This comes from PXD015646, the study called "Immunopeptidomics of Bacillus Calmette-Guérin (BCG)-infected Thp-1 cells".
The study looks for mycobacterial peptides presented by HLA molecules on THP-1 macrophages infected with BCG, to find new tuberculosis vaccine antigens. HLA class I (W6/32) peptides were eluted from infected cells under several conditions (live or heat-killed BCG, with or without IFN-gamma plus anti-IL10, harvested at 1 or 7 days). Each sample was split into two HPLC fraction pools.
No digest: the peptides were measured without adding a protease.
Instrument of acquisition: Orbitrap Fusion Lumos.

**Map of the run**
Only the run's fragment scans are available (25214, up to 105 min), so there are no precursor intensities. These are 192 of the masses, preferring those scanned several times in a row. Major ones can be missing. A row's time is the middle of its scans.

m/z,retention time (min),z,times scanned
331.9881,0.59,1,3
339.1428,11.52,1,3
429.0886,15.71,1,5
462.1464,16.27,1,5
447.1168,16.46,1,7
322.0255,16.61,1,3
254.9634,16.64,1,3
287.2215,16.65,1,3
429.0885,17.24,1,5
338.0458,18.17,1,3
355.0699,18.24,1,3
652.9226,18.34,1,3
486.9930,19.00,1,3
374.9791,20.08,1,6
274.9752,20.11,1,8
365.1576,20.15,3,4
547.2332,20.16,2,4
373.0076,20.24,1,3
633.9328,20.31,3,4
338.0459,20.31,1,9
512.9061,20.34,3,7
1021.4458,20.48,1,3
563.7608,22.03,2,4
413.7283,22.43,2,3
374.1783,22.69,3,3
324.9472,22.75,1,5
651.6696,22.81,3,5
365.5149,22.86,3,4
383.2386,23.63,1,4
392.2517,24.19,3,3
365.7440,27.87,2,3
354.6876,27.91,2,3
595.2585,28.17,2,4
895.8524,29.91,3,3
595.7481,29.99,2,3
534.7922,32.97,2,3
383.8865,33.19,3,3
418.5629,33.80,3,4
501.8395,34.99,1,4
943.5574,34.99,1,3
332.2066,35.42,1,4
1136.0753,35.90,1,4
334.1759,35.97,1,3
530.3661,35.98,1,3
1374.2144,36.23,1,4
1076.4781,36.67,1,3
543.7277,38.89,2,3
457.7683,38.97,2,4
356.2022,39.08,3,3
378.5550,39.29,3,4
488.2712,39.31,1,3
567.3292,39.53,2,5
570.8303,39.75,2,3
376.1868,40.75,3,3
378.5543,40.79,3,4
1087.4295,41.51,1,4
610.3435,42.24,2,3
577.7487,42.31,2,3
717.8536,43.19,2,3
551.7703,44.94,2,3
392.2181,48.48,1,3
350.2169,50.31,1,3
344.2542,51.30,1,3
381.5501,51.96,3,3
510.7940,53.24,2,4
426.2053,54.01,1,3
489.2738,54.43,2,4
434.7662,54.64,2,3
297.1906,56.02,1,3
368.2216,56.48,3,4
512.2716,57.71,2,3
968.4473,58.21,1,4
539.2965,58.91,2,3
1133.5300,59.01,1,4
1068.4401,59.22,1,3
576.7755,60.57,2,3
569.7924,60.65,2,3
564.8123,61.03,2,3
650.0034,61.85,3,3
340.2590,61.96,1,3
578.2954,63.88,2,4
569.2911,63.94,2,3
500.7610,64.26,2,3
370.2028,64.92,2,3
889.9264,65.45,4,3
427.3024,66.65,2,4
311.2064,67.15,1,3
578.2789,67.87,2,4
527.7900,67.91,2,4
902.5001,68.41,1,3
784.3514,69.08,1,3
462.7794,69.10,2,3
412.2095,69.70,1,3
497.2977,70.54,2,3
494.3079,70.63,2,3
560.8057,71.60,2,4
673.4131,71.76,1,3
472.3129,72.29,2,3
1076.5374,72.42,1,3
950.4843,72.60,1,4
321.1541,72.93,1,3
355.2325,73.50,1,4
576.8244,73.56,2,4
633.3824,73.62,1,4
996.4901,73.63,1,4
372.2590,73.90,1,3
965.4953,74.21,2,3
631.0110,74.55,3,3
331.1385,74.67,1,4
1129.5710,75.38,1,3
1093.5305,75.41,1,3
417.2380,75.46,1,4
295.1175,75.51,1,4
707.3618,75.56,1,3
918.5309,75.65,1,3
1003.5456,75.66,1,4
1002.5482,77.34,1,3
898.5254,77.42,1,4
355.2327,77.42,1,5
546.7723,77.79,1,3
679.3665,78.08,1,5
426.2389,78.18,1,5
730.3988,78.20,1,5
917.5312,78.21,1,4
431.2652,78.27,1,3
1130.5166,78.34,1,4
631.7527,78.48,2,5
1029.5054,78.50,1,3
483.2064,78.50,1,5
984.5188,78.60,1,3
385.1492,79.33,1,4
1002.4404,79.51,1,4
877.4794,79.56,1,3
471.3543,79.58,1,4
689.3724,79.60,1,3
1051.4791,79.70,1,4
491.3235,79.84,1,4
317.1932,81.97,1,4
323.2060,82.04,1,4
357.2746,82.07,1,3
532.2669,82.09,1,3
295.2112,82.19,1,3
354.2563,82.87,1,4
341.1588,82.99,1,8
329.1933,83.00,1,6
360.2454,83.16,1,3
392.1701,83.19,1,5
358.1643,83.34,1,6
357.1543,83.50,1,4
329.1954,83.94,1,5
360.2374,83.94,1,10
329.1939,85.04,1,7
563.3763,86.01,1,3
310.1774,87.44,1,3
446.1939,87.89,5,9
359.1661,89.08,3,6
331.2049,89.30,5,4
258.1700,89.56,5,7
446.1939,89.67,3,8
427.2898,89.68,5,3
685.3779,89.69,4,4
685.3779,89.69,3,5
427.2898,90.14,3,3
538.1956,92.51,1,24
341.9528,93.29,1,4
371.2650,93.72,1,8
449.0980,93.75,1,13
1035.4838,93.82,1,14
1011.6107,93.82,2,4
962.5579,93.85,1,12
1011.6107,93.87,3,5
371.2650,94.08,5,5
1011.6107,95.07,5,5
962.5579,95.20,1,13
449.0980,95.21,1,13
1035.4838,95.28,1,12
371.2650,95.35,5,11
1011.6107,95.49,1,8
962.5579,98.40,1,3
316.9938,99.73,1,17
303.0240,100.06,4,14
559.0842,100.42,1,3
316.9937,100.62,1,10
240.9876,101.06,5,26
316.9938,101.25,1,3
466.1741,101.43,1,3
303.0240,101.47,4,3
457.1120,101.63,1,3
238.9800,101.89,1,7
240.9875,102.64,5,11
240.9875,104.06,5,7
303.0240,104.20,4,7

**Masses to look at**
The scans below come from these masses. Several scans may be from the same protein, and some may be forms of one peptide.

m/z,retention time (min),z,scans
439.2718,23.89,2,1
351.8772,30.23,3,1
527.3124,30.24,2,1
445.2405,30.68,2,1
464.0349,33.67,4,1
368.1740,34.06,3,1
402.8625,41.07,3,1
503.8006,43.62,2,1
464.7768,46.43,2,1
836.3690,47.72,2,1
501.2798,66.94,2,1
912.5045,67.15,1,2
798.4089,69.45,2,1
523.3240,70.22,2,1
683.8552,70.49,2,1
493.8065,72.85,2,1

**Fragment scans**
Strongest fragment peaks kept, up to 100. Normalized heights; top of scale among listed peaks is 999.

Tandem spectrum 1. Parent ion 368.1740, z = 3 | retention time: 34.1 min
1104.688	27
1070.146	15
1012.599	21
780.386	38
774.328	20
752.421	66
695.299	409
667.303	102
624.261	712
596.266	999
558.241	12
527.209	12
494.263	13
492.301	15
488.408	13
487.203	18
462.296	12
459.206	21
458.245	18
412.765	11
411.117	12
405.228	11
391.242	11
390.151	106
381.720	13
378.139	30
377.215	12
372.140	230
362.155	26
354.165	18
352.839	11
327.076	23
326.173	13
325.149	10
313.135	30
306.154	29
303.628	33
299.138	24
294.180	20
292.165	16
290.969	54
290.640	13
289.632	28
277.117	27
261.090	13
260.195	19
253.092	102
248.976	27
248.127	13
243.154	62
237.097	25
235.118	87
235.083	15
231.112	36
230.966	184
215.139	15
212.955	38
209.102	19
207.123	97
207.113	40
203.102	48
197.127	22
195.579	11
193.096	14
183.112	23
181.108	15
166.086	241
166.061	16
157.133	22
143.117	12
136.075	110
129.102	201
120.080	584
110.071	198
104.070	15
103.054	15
Interpretation: HDHPHALEF
Estimated confidence: 0.99
Assignments: 110.071 is H immonium | 120.080 is F immonium | 166.086 is y_1 | 181.108 is int HA-CO | 195.579 is b_3^2 | 207.123 is int HP-CO | 209.102 is int HA | 235.083 is b_2-H2O | 235.118 is int HP | 253.092 is b_2 | 277.117 is y_2-H2O | 303.628 is b_5-H2O^2 | 306.154 is int PHA | 362.155 is a_3 | 372.140 is b_3-H2O | 390.151 is b_3 | 459.206 is a_4 | 487.203 is b_4 | 596.266 is a_5 | 624.261 is b_5 | 667.303 is a_6 | 695.299 is b_6

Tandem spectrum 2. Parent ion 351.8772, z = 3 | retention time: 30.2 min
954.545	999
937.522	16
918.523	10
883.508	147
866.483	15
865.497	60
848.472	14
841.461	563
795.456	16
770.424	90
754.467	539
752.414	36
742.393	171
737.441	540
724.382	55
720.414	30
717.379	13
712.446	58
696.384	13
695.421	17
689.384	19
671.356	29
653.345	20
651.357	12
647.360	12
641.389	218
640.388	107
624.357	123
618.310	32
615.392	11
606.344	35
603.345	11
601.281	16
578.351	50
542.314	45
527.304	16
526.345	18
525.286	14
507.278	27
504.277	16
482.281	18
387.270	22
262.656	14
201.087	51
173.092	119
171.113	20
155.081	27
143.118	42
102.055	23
Interpretation: VAEPNRRVL
Estimated confidence: 0.99
Assignments: 102.055 is E immonium | 143.118 is a_2 | 171.113 is b_2 | 173.092 is int AE-CO | 201.087 is int AE | 387.270 is y_3 | 526.345 is y_4-NH3 | 640.388 is y_5-NH3 | 737.441 is y_6-NH3 | 754.467 is y_6 | 865.497 is y_7-H2O | 866.483 is y_7-NH3 | 883.508 is y_7 | 937.522 is y_8-NH3 | 954.545 is y_8

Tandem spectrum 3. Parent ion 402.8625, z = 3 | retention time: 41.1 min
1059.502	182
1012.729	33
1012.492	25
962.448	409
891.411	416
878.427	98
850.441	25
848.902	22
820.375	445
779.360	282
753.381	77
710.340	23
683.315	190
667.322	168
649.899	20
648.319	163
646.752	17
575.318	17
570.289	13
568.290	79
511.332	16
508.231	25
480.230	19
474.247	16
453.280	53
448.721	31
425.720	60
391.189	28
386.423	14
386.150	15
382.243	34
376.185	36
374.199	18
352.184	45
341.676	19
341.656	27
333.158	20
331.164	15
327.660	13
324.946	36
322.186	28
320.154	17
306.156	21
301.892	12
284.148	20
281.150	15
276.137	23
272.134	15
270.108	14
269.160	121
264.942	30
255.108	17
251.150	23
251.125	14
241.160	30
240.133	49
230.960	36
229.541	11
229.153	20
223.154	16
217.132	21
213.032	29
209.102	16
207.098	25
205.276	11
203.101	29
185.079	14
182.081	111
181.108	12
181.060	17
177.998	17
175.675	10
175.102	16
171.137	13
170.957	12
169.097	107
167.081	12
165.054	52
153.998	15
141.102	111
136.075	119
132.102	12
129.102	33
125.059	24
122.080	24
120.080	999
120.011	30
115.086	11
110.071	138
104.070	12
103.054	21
Interpretation: FPAAHDRMVY
Estimated confidence: 0.99
Assignments: 110.071 is H immonium | 120.080 is F immonium | 136.075 is Y immonium | 141.102 is int PA-CO | 169.097 is int PA | 181.108 is int AH-CO | 182.081 is y_1 | 209.102 is int AH | 217.132 is a_2 | 240.133 is int PAA | 272.134 is int DR | 276.137 is y_4-NH3^2 | 281.150 is y_2 | 333.158 is y_5-H2O^2 | 480.230 is int AHDR | 568.290 is y_4 | 648.319 is int PAAHDR | 683.315 is y_5 | 820.375 is y_6 | 891.411 is y_7 | 962.448 is y_8 | 1059.502 is y_9

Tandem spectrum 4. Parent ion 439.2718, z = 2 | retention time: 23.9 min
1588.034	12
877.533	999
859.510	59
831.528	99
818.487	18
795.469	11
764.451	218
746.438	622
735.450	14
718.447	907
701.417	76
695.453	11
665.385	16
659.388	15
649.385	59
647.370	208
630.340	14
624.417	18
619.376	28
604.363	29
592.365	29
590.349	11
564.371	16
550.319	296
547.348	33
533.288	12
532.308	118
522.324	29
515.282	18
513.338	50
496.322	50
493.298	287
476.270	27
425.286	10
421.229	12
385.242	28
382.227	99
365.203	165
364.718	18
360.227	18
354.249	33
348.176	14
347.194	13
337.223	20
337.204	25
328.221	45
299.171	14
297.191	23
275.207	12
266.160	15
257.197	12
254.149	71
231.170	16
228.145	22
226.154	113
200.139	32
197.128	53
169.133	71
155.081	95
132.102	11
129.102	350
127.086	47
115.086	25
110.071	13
Interpretation: RAHKGPVL
Estimated confidence: 0.99
Assignments: 110.071 is H immonium | 132.102 is y_1 | 228.145 is b_2 | 231.170 is y_2 | 254.149 is int GPV | 328.221 is y_3 | 347.194 is b_3-H2O | 348.176 is b_3-NH3 | 364.718 is b_7-H2O^2 | 365.203 is b_3 | 385.242 is y_4 | 476.270 is b_4-NH3 | 493.298 is b_4 | 513.338 is y_5 | 522.324 is a_5 | 532.308 is b_5-H2O | 533.288 is b_5-NH3 | 550.319 is b_5 | 619.376 is a_6 | 630.340 is b_6-NH3 | 647.370 is b_6 | 718.447 is a_7 | 746.438 is b_7 | 877.533 is prec

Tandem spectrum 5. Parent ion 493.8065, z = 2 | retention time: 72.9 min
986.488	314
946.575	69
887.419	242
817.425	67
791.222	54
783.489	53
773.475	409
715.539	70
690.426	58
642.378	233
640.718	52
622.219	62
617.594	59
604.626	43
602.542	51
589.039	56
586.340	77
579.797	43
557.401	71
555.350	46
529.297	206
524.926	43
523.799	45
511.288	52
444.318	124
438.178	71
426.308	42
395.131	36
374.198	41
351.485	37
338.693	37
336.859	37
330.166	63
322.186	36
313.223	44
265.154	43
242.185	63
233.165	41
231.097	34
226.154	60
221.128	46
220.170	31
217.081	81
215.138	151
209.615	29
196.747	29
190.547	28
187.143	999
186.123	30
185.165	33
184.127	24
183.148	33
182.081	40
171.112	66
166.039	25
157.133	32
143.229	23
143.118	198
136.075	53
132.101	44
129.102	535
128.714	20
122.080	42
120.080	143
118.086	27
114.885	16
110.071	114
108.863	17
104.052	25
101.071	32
Interpretation: unidentified

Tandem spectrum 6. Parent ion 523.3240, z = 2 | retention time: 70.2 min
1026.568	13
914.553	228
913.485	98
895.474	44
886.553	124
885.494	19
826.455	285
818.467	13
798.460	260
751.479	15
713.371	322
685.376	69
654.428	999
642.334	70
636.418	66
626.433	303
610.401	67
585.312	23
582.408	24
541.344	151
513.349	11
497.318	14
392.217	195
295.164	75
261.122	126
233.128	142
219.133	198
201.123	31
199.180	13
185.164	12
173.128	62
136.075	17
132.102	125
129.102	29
Interpretation: RIVATLPYI
Estimated confidence: 0.99
Assignments: 132.102 is y_1 | 136.075 is Y immonium | 233.128 is int PY-CO | 261.122 is int PY | 295.164 is y_2 | 392.217 is y_3 | 513.349 is a_5 | 541.344 is b_5 | 626.433 is a_6 | 636.418 is b_6-H2O | 654.428 is b_6 | 751.479 is b_7

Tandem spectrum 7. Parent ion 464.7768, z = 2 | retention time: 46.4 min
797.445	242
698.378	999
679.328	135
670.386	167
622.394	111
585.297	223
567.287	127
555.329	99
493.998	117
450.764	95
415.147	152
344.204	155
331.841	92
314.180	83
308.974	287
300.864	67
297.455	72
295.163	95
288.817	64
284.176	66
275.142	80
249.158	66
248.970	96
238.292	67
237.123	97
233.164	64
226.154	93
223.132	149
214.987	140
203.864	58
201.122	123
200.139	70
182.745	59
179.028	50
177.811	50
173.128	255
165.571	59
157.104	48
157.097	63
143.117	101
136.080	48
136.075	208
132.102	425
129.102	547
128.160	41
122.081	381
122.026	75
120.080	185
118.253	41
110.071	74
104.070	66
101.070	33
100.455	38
Interpretation: KANPSSLVL
Estimated confidence: 0.99
Assignments: 132.102 is y_1 | 200.139 is b_2 | 314.180 is b_3 | 567.287 is b_6-H2O | 585.297 is b_6 | 670.386 is a_7 | 698.378 is b_7 | 797.445 is b_8

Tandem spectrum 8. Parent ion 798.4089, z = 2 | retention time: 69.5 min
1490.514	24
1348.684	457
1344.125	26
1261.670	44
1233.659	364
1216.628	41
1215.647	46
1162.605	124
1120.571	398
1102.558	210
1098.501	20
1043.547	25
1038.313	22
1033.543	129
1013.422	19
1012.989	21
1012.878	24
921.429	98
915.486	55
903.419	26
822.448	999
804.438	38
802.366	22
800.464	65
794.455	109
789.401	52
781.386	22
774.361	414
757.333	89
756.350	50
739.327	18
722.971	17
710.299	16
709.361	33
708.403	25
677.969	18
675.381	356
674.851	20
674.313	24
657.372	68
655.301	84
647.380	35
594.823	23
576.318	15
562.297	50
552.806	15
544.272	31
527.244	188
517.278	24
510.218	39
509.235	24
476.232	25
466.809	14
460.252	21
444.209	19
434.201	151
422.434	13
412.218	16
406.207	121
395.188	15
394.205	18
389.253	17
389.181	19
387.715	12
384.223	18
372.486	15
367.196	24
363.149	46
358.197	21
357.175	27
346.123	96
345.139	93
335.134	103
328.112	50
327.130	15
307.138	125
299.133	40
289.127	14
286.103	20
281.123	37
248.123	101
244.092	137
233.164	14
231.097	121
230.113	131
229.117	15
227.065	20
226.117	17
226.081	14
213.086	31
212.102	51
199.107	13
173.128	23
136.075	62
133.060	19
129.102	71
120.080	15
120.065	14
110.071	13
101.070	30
Interpretation: GGGYVKLFPNSLDQT
Estimated confidence: 0.99
Assignments: 101.070 is Q immonium | 120.065 is y_1 | 120.080 is F immonium | 136.075 is Y immonium | 212.102 is int PN | 229.117 is int LD | 230.113 is y_2-H2O | 231.097 is y_2-NH3 | 244.092 is int DQ | 248.123 is y_2 | 281.123 is int PNS-H2O | 299.133 is int PNS | 307.138 is a_4 | 335.134 is b_4 | 345.139 is y_3-H2O | 346.123 is y_3-NH3 | 357.175 is int LDQ | 363.149 is y_3 | 389.253 is int KLF | 406.207 is a_5 | 412.218 is int PNSL | 434.201 is b_5 | 444.209 is int SLDQ | 460.252 is b_9^2 | 476.232 is y_4 | 517.278 is b_10^2 | 527.244 is int PNSLD | 562.297 is b_6 | 647.380 is a_7 | 655.301 is int PNSLDQ | 657.372 is b_7-H2O | 674.851 is b_13^2 | 675.381 is b_7 | 756.350 is y_7-H2O | 757.333 is y_7-NH3 | 774.361 is y_7 | 789.401 is prec-H2O^2 | 794.455 is a_8 | 804.438 is b_8-H2O | 822.448 is b_8 | 903.419 is y_8-H2O | 921.429 is y_8 | 1033.543 is b_10 | 1102.558 is b_11-H2O | 1120.571 is b_11 | 1162.605 is y_10 | 1215.647 is b_12-H2O | 1216.628 is b_12-NH3 | 1233.659 is b_12 | 1261.670 is y_11 | 1348.684 is b_13

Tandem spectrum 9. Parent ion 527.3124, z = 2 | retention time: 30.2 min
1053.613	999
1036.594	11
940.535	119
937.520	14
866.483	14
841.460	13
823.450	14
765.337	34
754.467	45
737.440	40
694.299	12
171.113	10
Interpretation: VAEPNRRVL
Estimated confidence: 0.90
Assignments: 171.113 is b_2 | 737.440 is y_6-NH3 | 754.467 is y_6 | 823.450 is b_7 | 866.483 is y_7-NH3 | 937.520 is y_8-NH3 | 1053.613 is prec

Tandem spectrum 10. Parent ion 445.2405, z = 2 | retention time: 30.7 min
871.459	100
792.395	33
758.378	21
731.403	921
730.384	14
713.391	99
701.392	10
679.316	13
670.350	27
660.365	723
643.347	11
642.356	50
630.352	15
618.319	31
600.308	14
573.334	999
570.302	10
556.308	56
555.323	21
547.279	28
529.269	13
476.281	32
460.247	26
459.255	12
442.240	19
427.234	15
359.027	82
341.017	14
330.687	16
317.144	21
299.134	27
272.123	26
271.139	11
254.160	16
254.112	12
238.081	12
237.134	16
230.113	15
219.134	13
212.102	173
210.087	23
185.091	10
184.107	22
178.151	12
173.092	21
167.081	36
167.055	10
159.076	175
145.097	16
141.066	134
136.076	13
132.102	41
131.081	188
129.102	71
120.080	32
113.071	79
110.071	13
Interpretation: GTASPRTSL
Estimated confidence: 0.99
Assignments: 131.081 is a_2 | 132.102 is y_1 | 141.066 is b_2-H2O | 145.097 is int TA-CO | 159.076 is b_2 | 167.081 is int SP-H2O | 173.092 is int TA | 185.091 is int SP | 212.102 is b_3-H2O | 219.134 is y_2 | 230.113 is b_3 | 254.160 is int PR | 299.134 is b_4-H2O | 317.144 is b_4 | 330.687 is y_6^2 | 442.240 is int SPRT | 459.255 is y_4-NH3 | 476.281 is y_4 | 555.323 is y_5-H2O | 556.308 is y_5-NH3 | 570.302 is b_6 | 573.334 is y_5 | 642.356 is y_6-H2O | 660.365 is y_6 | 713.391 is y_7-H2O | 730.384 is a_8 | 731.403 is y_7 | 758.378 is b_8

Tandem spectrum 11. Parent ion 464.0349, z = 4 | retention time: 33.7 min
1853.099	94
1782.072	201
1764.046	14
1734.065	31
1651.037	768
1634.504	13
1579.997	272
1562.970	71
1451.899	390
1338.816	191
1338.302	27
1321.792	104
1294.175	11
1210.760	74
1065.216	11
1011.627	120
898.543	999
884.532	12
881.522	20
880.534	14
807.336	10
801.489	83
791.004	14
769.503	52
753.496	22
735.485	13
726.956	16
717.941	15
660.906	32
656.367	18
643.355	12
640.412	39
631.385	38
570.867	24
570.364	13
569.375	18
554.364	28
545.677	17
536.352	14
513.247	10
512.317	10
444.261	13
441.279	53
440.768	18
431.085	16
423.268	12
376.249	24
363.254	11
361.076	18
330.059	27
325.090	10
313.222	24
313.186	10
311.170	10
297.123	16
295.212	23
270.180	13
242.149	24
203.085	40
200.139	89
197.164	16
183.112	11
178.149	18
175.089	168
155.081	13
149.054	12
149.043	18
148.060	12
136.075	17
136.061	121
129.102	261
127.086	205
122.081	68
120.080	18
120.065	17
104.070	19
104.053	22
Interpretation: AMAKIQAKIPGLKRKAE
Estimated confidence: 0.99
Assignments: 104.053 is M immonium | 127.086 is int PG-CO | 148.060 is y_1 | 155.081 is int PG | 175.089 is a_2 | 200.139 is int AK | 203.085 is b_2 | 242.149 is int IQ | 313.186 is int IQA | 313.222 is int AKI | 440.768 is y_8-H2O^2 | 441.279 is int AKIQ | 444.261 is int MAKI | 545.677 is b_15^3 | 570.364 is y_10^2 | 631.385 is y_5 | 643.355 is b_6 | 660.906 is y_12-H2O^2 | 717.941 is y_13-NH3^2 | 801.489 is y_7 | 880.534 is y_8-H2O | 881.522 is y_8-NH3 | 898.543 is y_8 | 1011.627 is y_9 | 1210.760 is y_11 | 1321.792 is y_12-NH3 | 1338.816 is y_12 | 1451.899 is y_13 | 1562.970 is y_14-NH3 | 1579.997 is y_14 | 1651.037 is y_15 | 1764.046 is y_16-H2O | 1782.072 is y_16 | 1853.099 is prec

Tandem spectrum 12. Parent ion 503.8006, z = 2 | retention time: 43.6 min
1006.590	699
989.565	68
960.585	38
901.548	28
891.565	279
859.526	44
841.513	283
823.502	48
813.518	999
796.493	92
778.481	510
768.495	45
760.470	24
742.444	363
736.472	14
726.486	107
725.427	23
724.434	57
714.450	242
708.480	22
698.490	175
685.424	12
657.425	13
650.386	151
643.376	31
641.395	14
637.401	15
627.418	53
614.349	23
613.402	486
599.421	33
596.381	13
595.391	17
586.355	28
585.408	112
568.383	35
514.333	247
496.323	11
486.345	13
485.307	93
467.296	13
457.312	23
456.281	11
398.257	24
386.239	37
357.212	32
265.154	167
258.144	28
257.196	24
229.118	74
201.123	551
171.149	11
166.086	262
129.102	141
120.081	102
Interpretation: DIKKTGVVF
Estimated confidence: 0.99
Assignments: 120.081 is F immonium | 166.086 is y_1 | 201.123 is a_2 | 229.118 is b_2 | 257.196 is int KK | 258.144 is int TGV | 265.154 is y_2 | 357.212 is b_3 | 386.239 is int KTGV | 457.312 is a_4 | 467.296 is b_4-H2O | 485.307 is b_4 | 586.355 is b_5 | 643.376 is b_6 | 650.386 is y_6 | 714.450 is a_7 | 724.434 is b_7-H2O | 742.444 is b_7 | 760.470 is y_7-H2O | 778.481 is y_7 | 813.518 is a_8 | 823.502 is b_8-H2O | 841.513 is b_8 | 891.565 is y_8 | 1006.590 is prec

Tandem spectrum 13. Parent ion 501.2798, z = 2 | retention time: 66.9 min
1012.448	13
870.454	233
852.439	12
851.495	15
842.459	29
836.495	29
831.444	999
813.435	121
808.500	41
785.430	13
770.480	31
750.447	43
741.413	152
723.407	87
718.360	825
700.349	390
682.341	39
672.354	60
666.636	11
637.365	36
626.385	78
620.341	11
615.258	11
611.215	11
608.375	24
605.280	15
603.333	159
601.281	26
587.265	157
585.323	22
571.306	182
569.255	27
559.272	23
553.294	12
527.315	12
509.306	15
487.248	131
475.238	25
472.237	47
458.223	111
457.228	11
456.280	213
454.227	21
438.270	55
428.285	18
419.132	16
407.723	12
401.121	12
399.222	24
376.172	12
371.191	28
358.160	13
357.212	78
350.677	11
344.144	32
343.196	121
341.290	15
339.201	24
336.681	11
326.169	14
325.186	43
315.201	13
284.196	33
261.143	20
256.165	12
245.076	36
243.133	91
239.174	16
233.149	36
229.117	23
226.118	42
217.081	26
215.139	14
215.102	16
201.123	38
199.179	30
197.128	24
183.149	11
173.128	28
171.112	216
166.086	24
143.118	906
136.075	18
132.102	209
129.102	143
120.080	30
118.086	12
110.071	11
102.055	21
Interpretation: GLLKDVDEL
Estimated confidence: 0.65
Alternative assignments: GLLDKVDEL - 0.35
Two adjacent residues could be the other way round.
Assignments under the best match: 102.055 is E immonium | 132.102 is y_1 | 143.118 is a_2 | 171.112 is b_2 | 215.102 is int DV | 217.081 is int DE-CO | 243.133 is y_2-H2O | 245.076 is int DE | 261.143 is y_2 | 284.196 is b_3 | 343.196 is int KDV | 344.144 is int VDE | 350.677 is y_6-H2O^2 | 357.212 is int LKD | 358.160 is y_3-H2O | 376.172 is y_3 | 456.280 is int LKDV | 457.228 is y_4-H2O | 458.223 is int KDVD | 475.238 is y_4 | 509.306 is b_5-H2O | 527.315 is b_5 | 608.375 is b_6-H2O | 626.385 is b_6 | 700.349 is y_6-H2O | 718.360 is y_6 | 723.407 is b_7-H2O | 741.413 is b_7 | 813.435 is y_7-H2O | 831.444 is y_7 | 842.459 is a_8 | 852.439 is b_8-H2O | 870.454 is b_8

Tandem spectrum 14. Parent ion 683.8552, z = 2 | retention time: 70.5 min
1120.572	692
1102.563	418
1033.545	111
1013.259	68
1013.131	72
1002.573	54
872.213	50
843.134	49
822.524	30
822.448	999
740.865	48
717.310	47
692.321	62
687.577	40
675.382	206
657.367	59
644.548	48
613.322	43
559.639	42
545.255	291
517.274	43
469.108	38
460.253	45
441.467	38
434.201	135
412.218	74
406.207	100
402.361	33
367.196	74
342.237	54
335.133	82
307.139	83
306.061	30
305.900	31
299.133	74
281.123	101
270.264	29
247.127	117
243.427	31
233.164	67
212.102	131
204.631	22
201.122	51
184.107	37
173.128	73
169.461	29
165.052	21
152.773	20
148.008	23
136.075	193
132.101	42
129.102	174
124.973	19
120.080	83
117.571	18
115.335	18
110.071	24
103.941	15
Compared with scan 8, this peptide measures about 229.11 Da lighter. The peaks in common include that scan's b_4, b_5, b_7, b_8, b_9^2, b_10, b_10^2 and b_11. Moved by the same mass: that scan's y_4 to 247.127 (y_2 here), y_7 to 545.255 (y_5 here), y_8 to 692.321 (y_6 here).
Interpretation: GGGYVKLFPNSLD
Estimated confidence: 0.99
Assignments: 120.080 is F immonium | 136.075 is Y immonium | 173.128 is int SL-CO | 184.107 is int PN-CO | 201.122 is int SL | 212.102 is int PN | 247.127 is y_2 | 281.123 is int PNS-H2O | 299.133 is int PNS | 307.139 is a_4 | 335.133 is b_4 | 406.207 is a_5 | 412.218 is int PNSL | 434.201 is b_5 | 460.253 is b_9^2 | 517.274 is b_10^2 | 545.255 is y_5 | 657.367 is b_7-H2O | 675.382 is b_7 | 692.321 is y_6 | 822.448 is b_8 | 1033.545 is b_10 | 1102.563 is b_11-H2O | 1120.572 is b_11

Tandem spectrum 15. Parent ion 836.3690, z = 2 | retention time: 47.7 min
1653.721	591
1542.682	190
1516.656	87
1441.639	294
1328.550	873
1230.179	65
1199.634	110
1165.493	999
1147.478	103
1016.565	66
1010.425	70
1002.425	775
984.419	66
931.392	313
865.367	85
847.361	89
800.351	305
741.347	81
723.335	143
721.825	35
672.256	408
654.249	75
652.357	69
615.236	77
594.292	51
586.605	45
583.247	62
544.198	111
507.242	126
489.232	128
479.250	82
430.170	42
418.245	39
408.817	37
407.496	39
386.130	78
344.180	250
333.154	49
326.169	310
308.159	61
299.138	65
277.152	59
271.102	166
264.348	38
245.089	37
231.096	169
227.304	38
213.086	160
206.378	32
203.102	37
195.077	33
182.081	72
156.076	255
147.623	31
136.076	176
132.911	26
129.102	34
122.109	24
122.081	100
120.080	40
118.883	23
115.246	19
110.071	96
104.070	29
Interpretation: ETLYYAMKGAGTDDH
Estimated confidence: 0.99
Assignments: 110.071 is H immonium | 136.076 is Y immonium | 156.076 is y_1 | 203.102 is a_2 | 213.086 is b_2-H2O | 231.096 is b_2 | 271.102 is y_2 | 277.152 is int LY | 326.169 is b_3-H2O | 344.180 is b_3 | 386.130 is y_3 | 479.250 is a_4 | 489.232 is b_4-H2O | 507.242 is b_4 | 544.198 is y_5 | 583.247 is y_11^2 | 615.236 is y_6 | 654.249 is y_7-H2O | 672.256 is y_7 | 723.335 is b_6-H2O | 741.347 is b_6 | 800.351 is y_8 | 931.392 is y_9 | 984.419 is y_10-H2O | 1002.425 is y_10 | 1147.478 is y_11-H2O | 1165.493 is y_11 | 1328.550 is y_12 | 1441.639 is y_13 | 1516.656 is b_14 | 1542.682 is y_14

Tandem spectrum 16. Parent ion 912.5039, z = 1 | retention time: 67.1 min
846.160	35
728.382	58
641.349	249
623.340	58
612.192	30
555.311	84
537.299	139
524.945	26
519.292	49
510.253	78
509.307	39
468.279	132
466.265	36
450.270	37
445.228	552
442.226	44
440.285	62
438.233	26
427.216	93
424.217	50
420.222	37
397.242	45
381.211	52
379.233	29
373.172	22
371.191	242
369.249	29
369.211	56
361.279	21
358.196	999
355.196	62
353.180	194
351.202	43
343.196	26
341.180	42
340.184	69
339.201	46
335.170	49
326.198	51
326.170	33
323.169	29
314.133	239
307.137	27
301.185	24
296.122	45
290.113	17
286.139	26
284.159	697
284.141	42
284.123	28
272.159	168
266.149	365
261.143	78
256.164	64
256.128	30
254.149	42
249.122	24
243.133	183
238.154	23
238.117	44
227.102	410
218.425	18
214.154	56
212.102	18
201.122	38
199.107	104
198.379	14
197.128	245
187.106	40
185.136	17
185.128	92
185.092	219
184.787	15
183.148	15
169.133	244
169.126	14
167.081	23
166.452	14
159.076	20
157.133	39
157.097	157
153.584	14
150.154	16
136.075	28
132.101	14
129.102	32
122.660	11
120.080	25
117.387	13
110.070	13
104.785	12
Interpretation: LASPVSPEL
Estimated confidence: 0.99
Assignments: 132.101 is y_1 | 157.133 is a_2 | 185.128 is b_2 | 238.117 is int ASP-H2O | 243.133 is y_2-H2O | 256.128 is int ASP | 261.143 is y_2 | 266.149 is int SPV-H2O | 272.159 is b_3 | 284.159 is int SPV | 296.122 is int SPE-H2O | 314.133 is int SPE | 340.184 is y_3-H2O | 351.202 is b_4-H2O | 355.196 is int ASPV | 358.196 is y_3 | 369.211 is b_4 | 371.191 is int SPVS | 381.211 is int PVSP | 427.216 is y_4-H2O | 440.285 is a_5 | 445.228 is y_4 | 450.270 is b_5-H2O | 468.279 is b_5 | 510.253 is int PVSPE | 537.299 is b_6-H2O | 555.311 is b_6 | 623.340 is y_6-H2O | 641.349 is y_6 | 728.382 is y_7

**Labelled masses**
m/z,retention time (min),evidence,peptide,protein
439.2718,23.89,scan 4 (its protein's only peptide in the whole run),RAHKGPVL,STRN (rests on one peptide)
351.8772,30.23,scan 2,VAEPNRRVL,LRRC41
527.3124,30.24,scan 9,VAEPNRRVL,LRRC41
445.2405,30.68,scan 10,GTASPRTSL,BIN2
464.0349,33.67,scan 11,AMAKIQAKIPGLKRKAE,RTN4
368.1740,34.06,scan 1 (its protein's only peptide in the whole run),HDHPHALEF,RIOK1 (rests on one peptide)
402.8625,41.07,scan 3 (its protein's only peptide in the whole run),FPAAHDRMVY,BPI (rests on one peptide)
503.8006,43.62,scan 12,DIKKTGVVF,RTN4
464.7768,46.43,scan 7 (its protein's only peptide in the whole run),KANPSSLVL,TMC5 (rests on one peptide)
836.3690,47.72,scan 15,ETLYYAMKGAGTDDH,ANXA5
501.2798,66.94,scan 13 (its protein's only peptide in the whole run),GLLKDVDEL (uncertain),"topA, if the peptide is right (rests on one peptide)"
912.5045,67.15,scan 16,LASPVSPEL,UBR4
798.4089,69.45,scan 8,GGGYVKLFPNSLDQT,CALR
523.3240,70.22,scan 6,RIVATLPYI,POLR2B
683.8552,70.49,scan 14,GGGYVKLFPNSLD,CALR
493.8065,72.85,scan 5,unknown,-

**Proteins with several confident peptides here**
- Scans 8 and 14: 2 peptides of Calreticulin (CALR, P27797, Homo sapiens). These scans cover residues 106-120 of its 417 residues.
- Scans 11 and 12: 2 peptides of Reticulon-4 (RTN4, Q9NQC3, Homo sapiens). These scans cover residues 1013-1021 and 1176-1192 of its 1192 residues.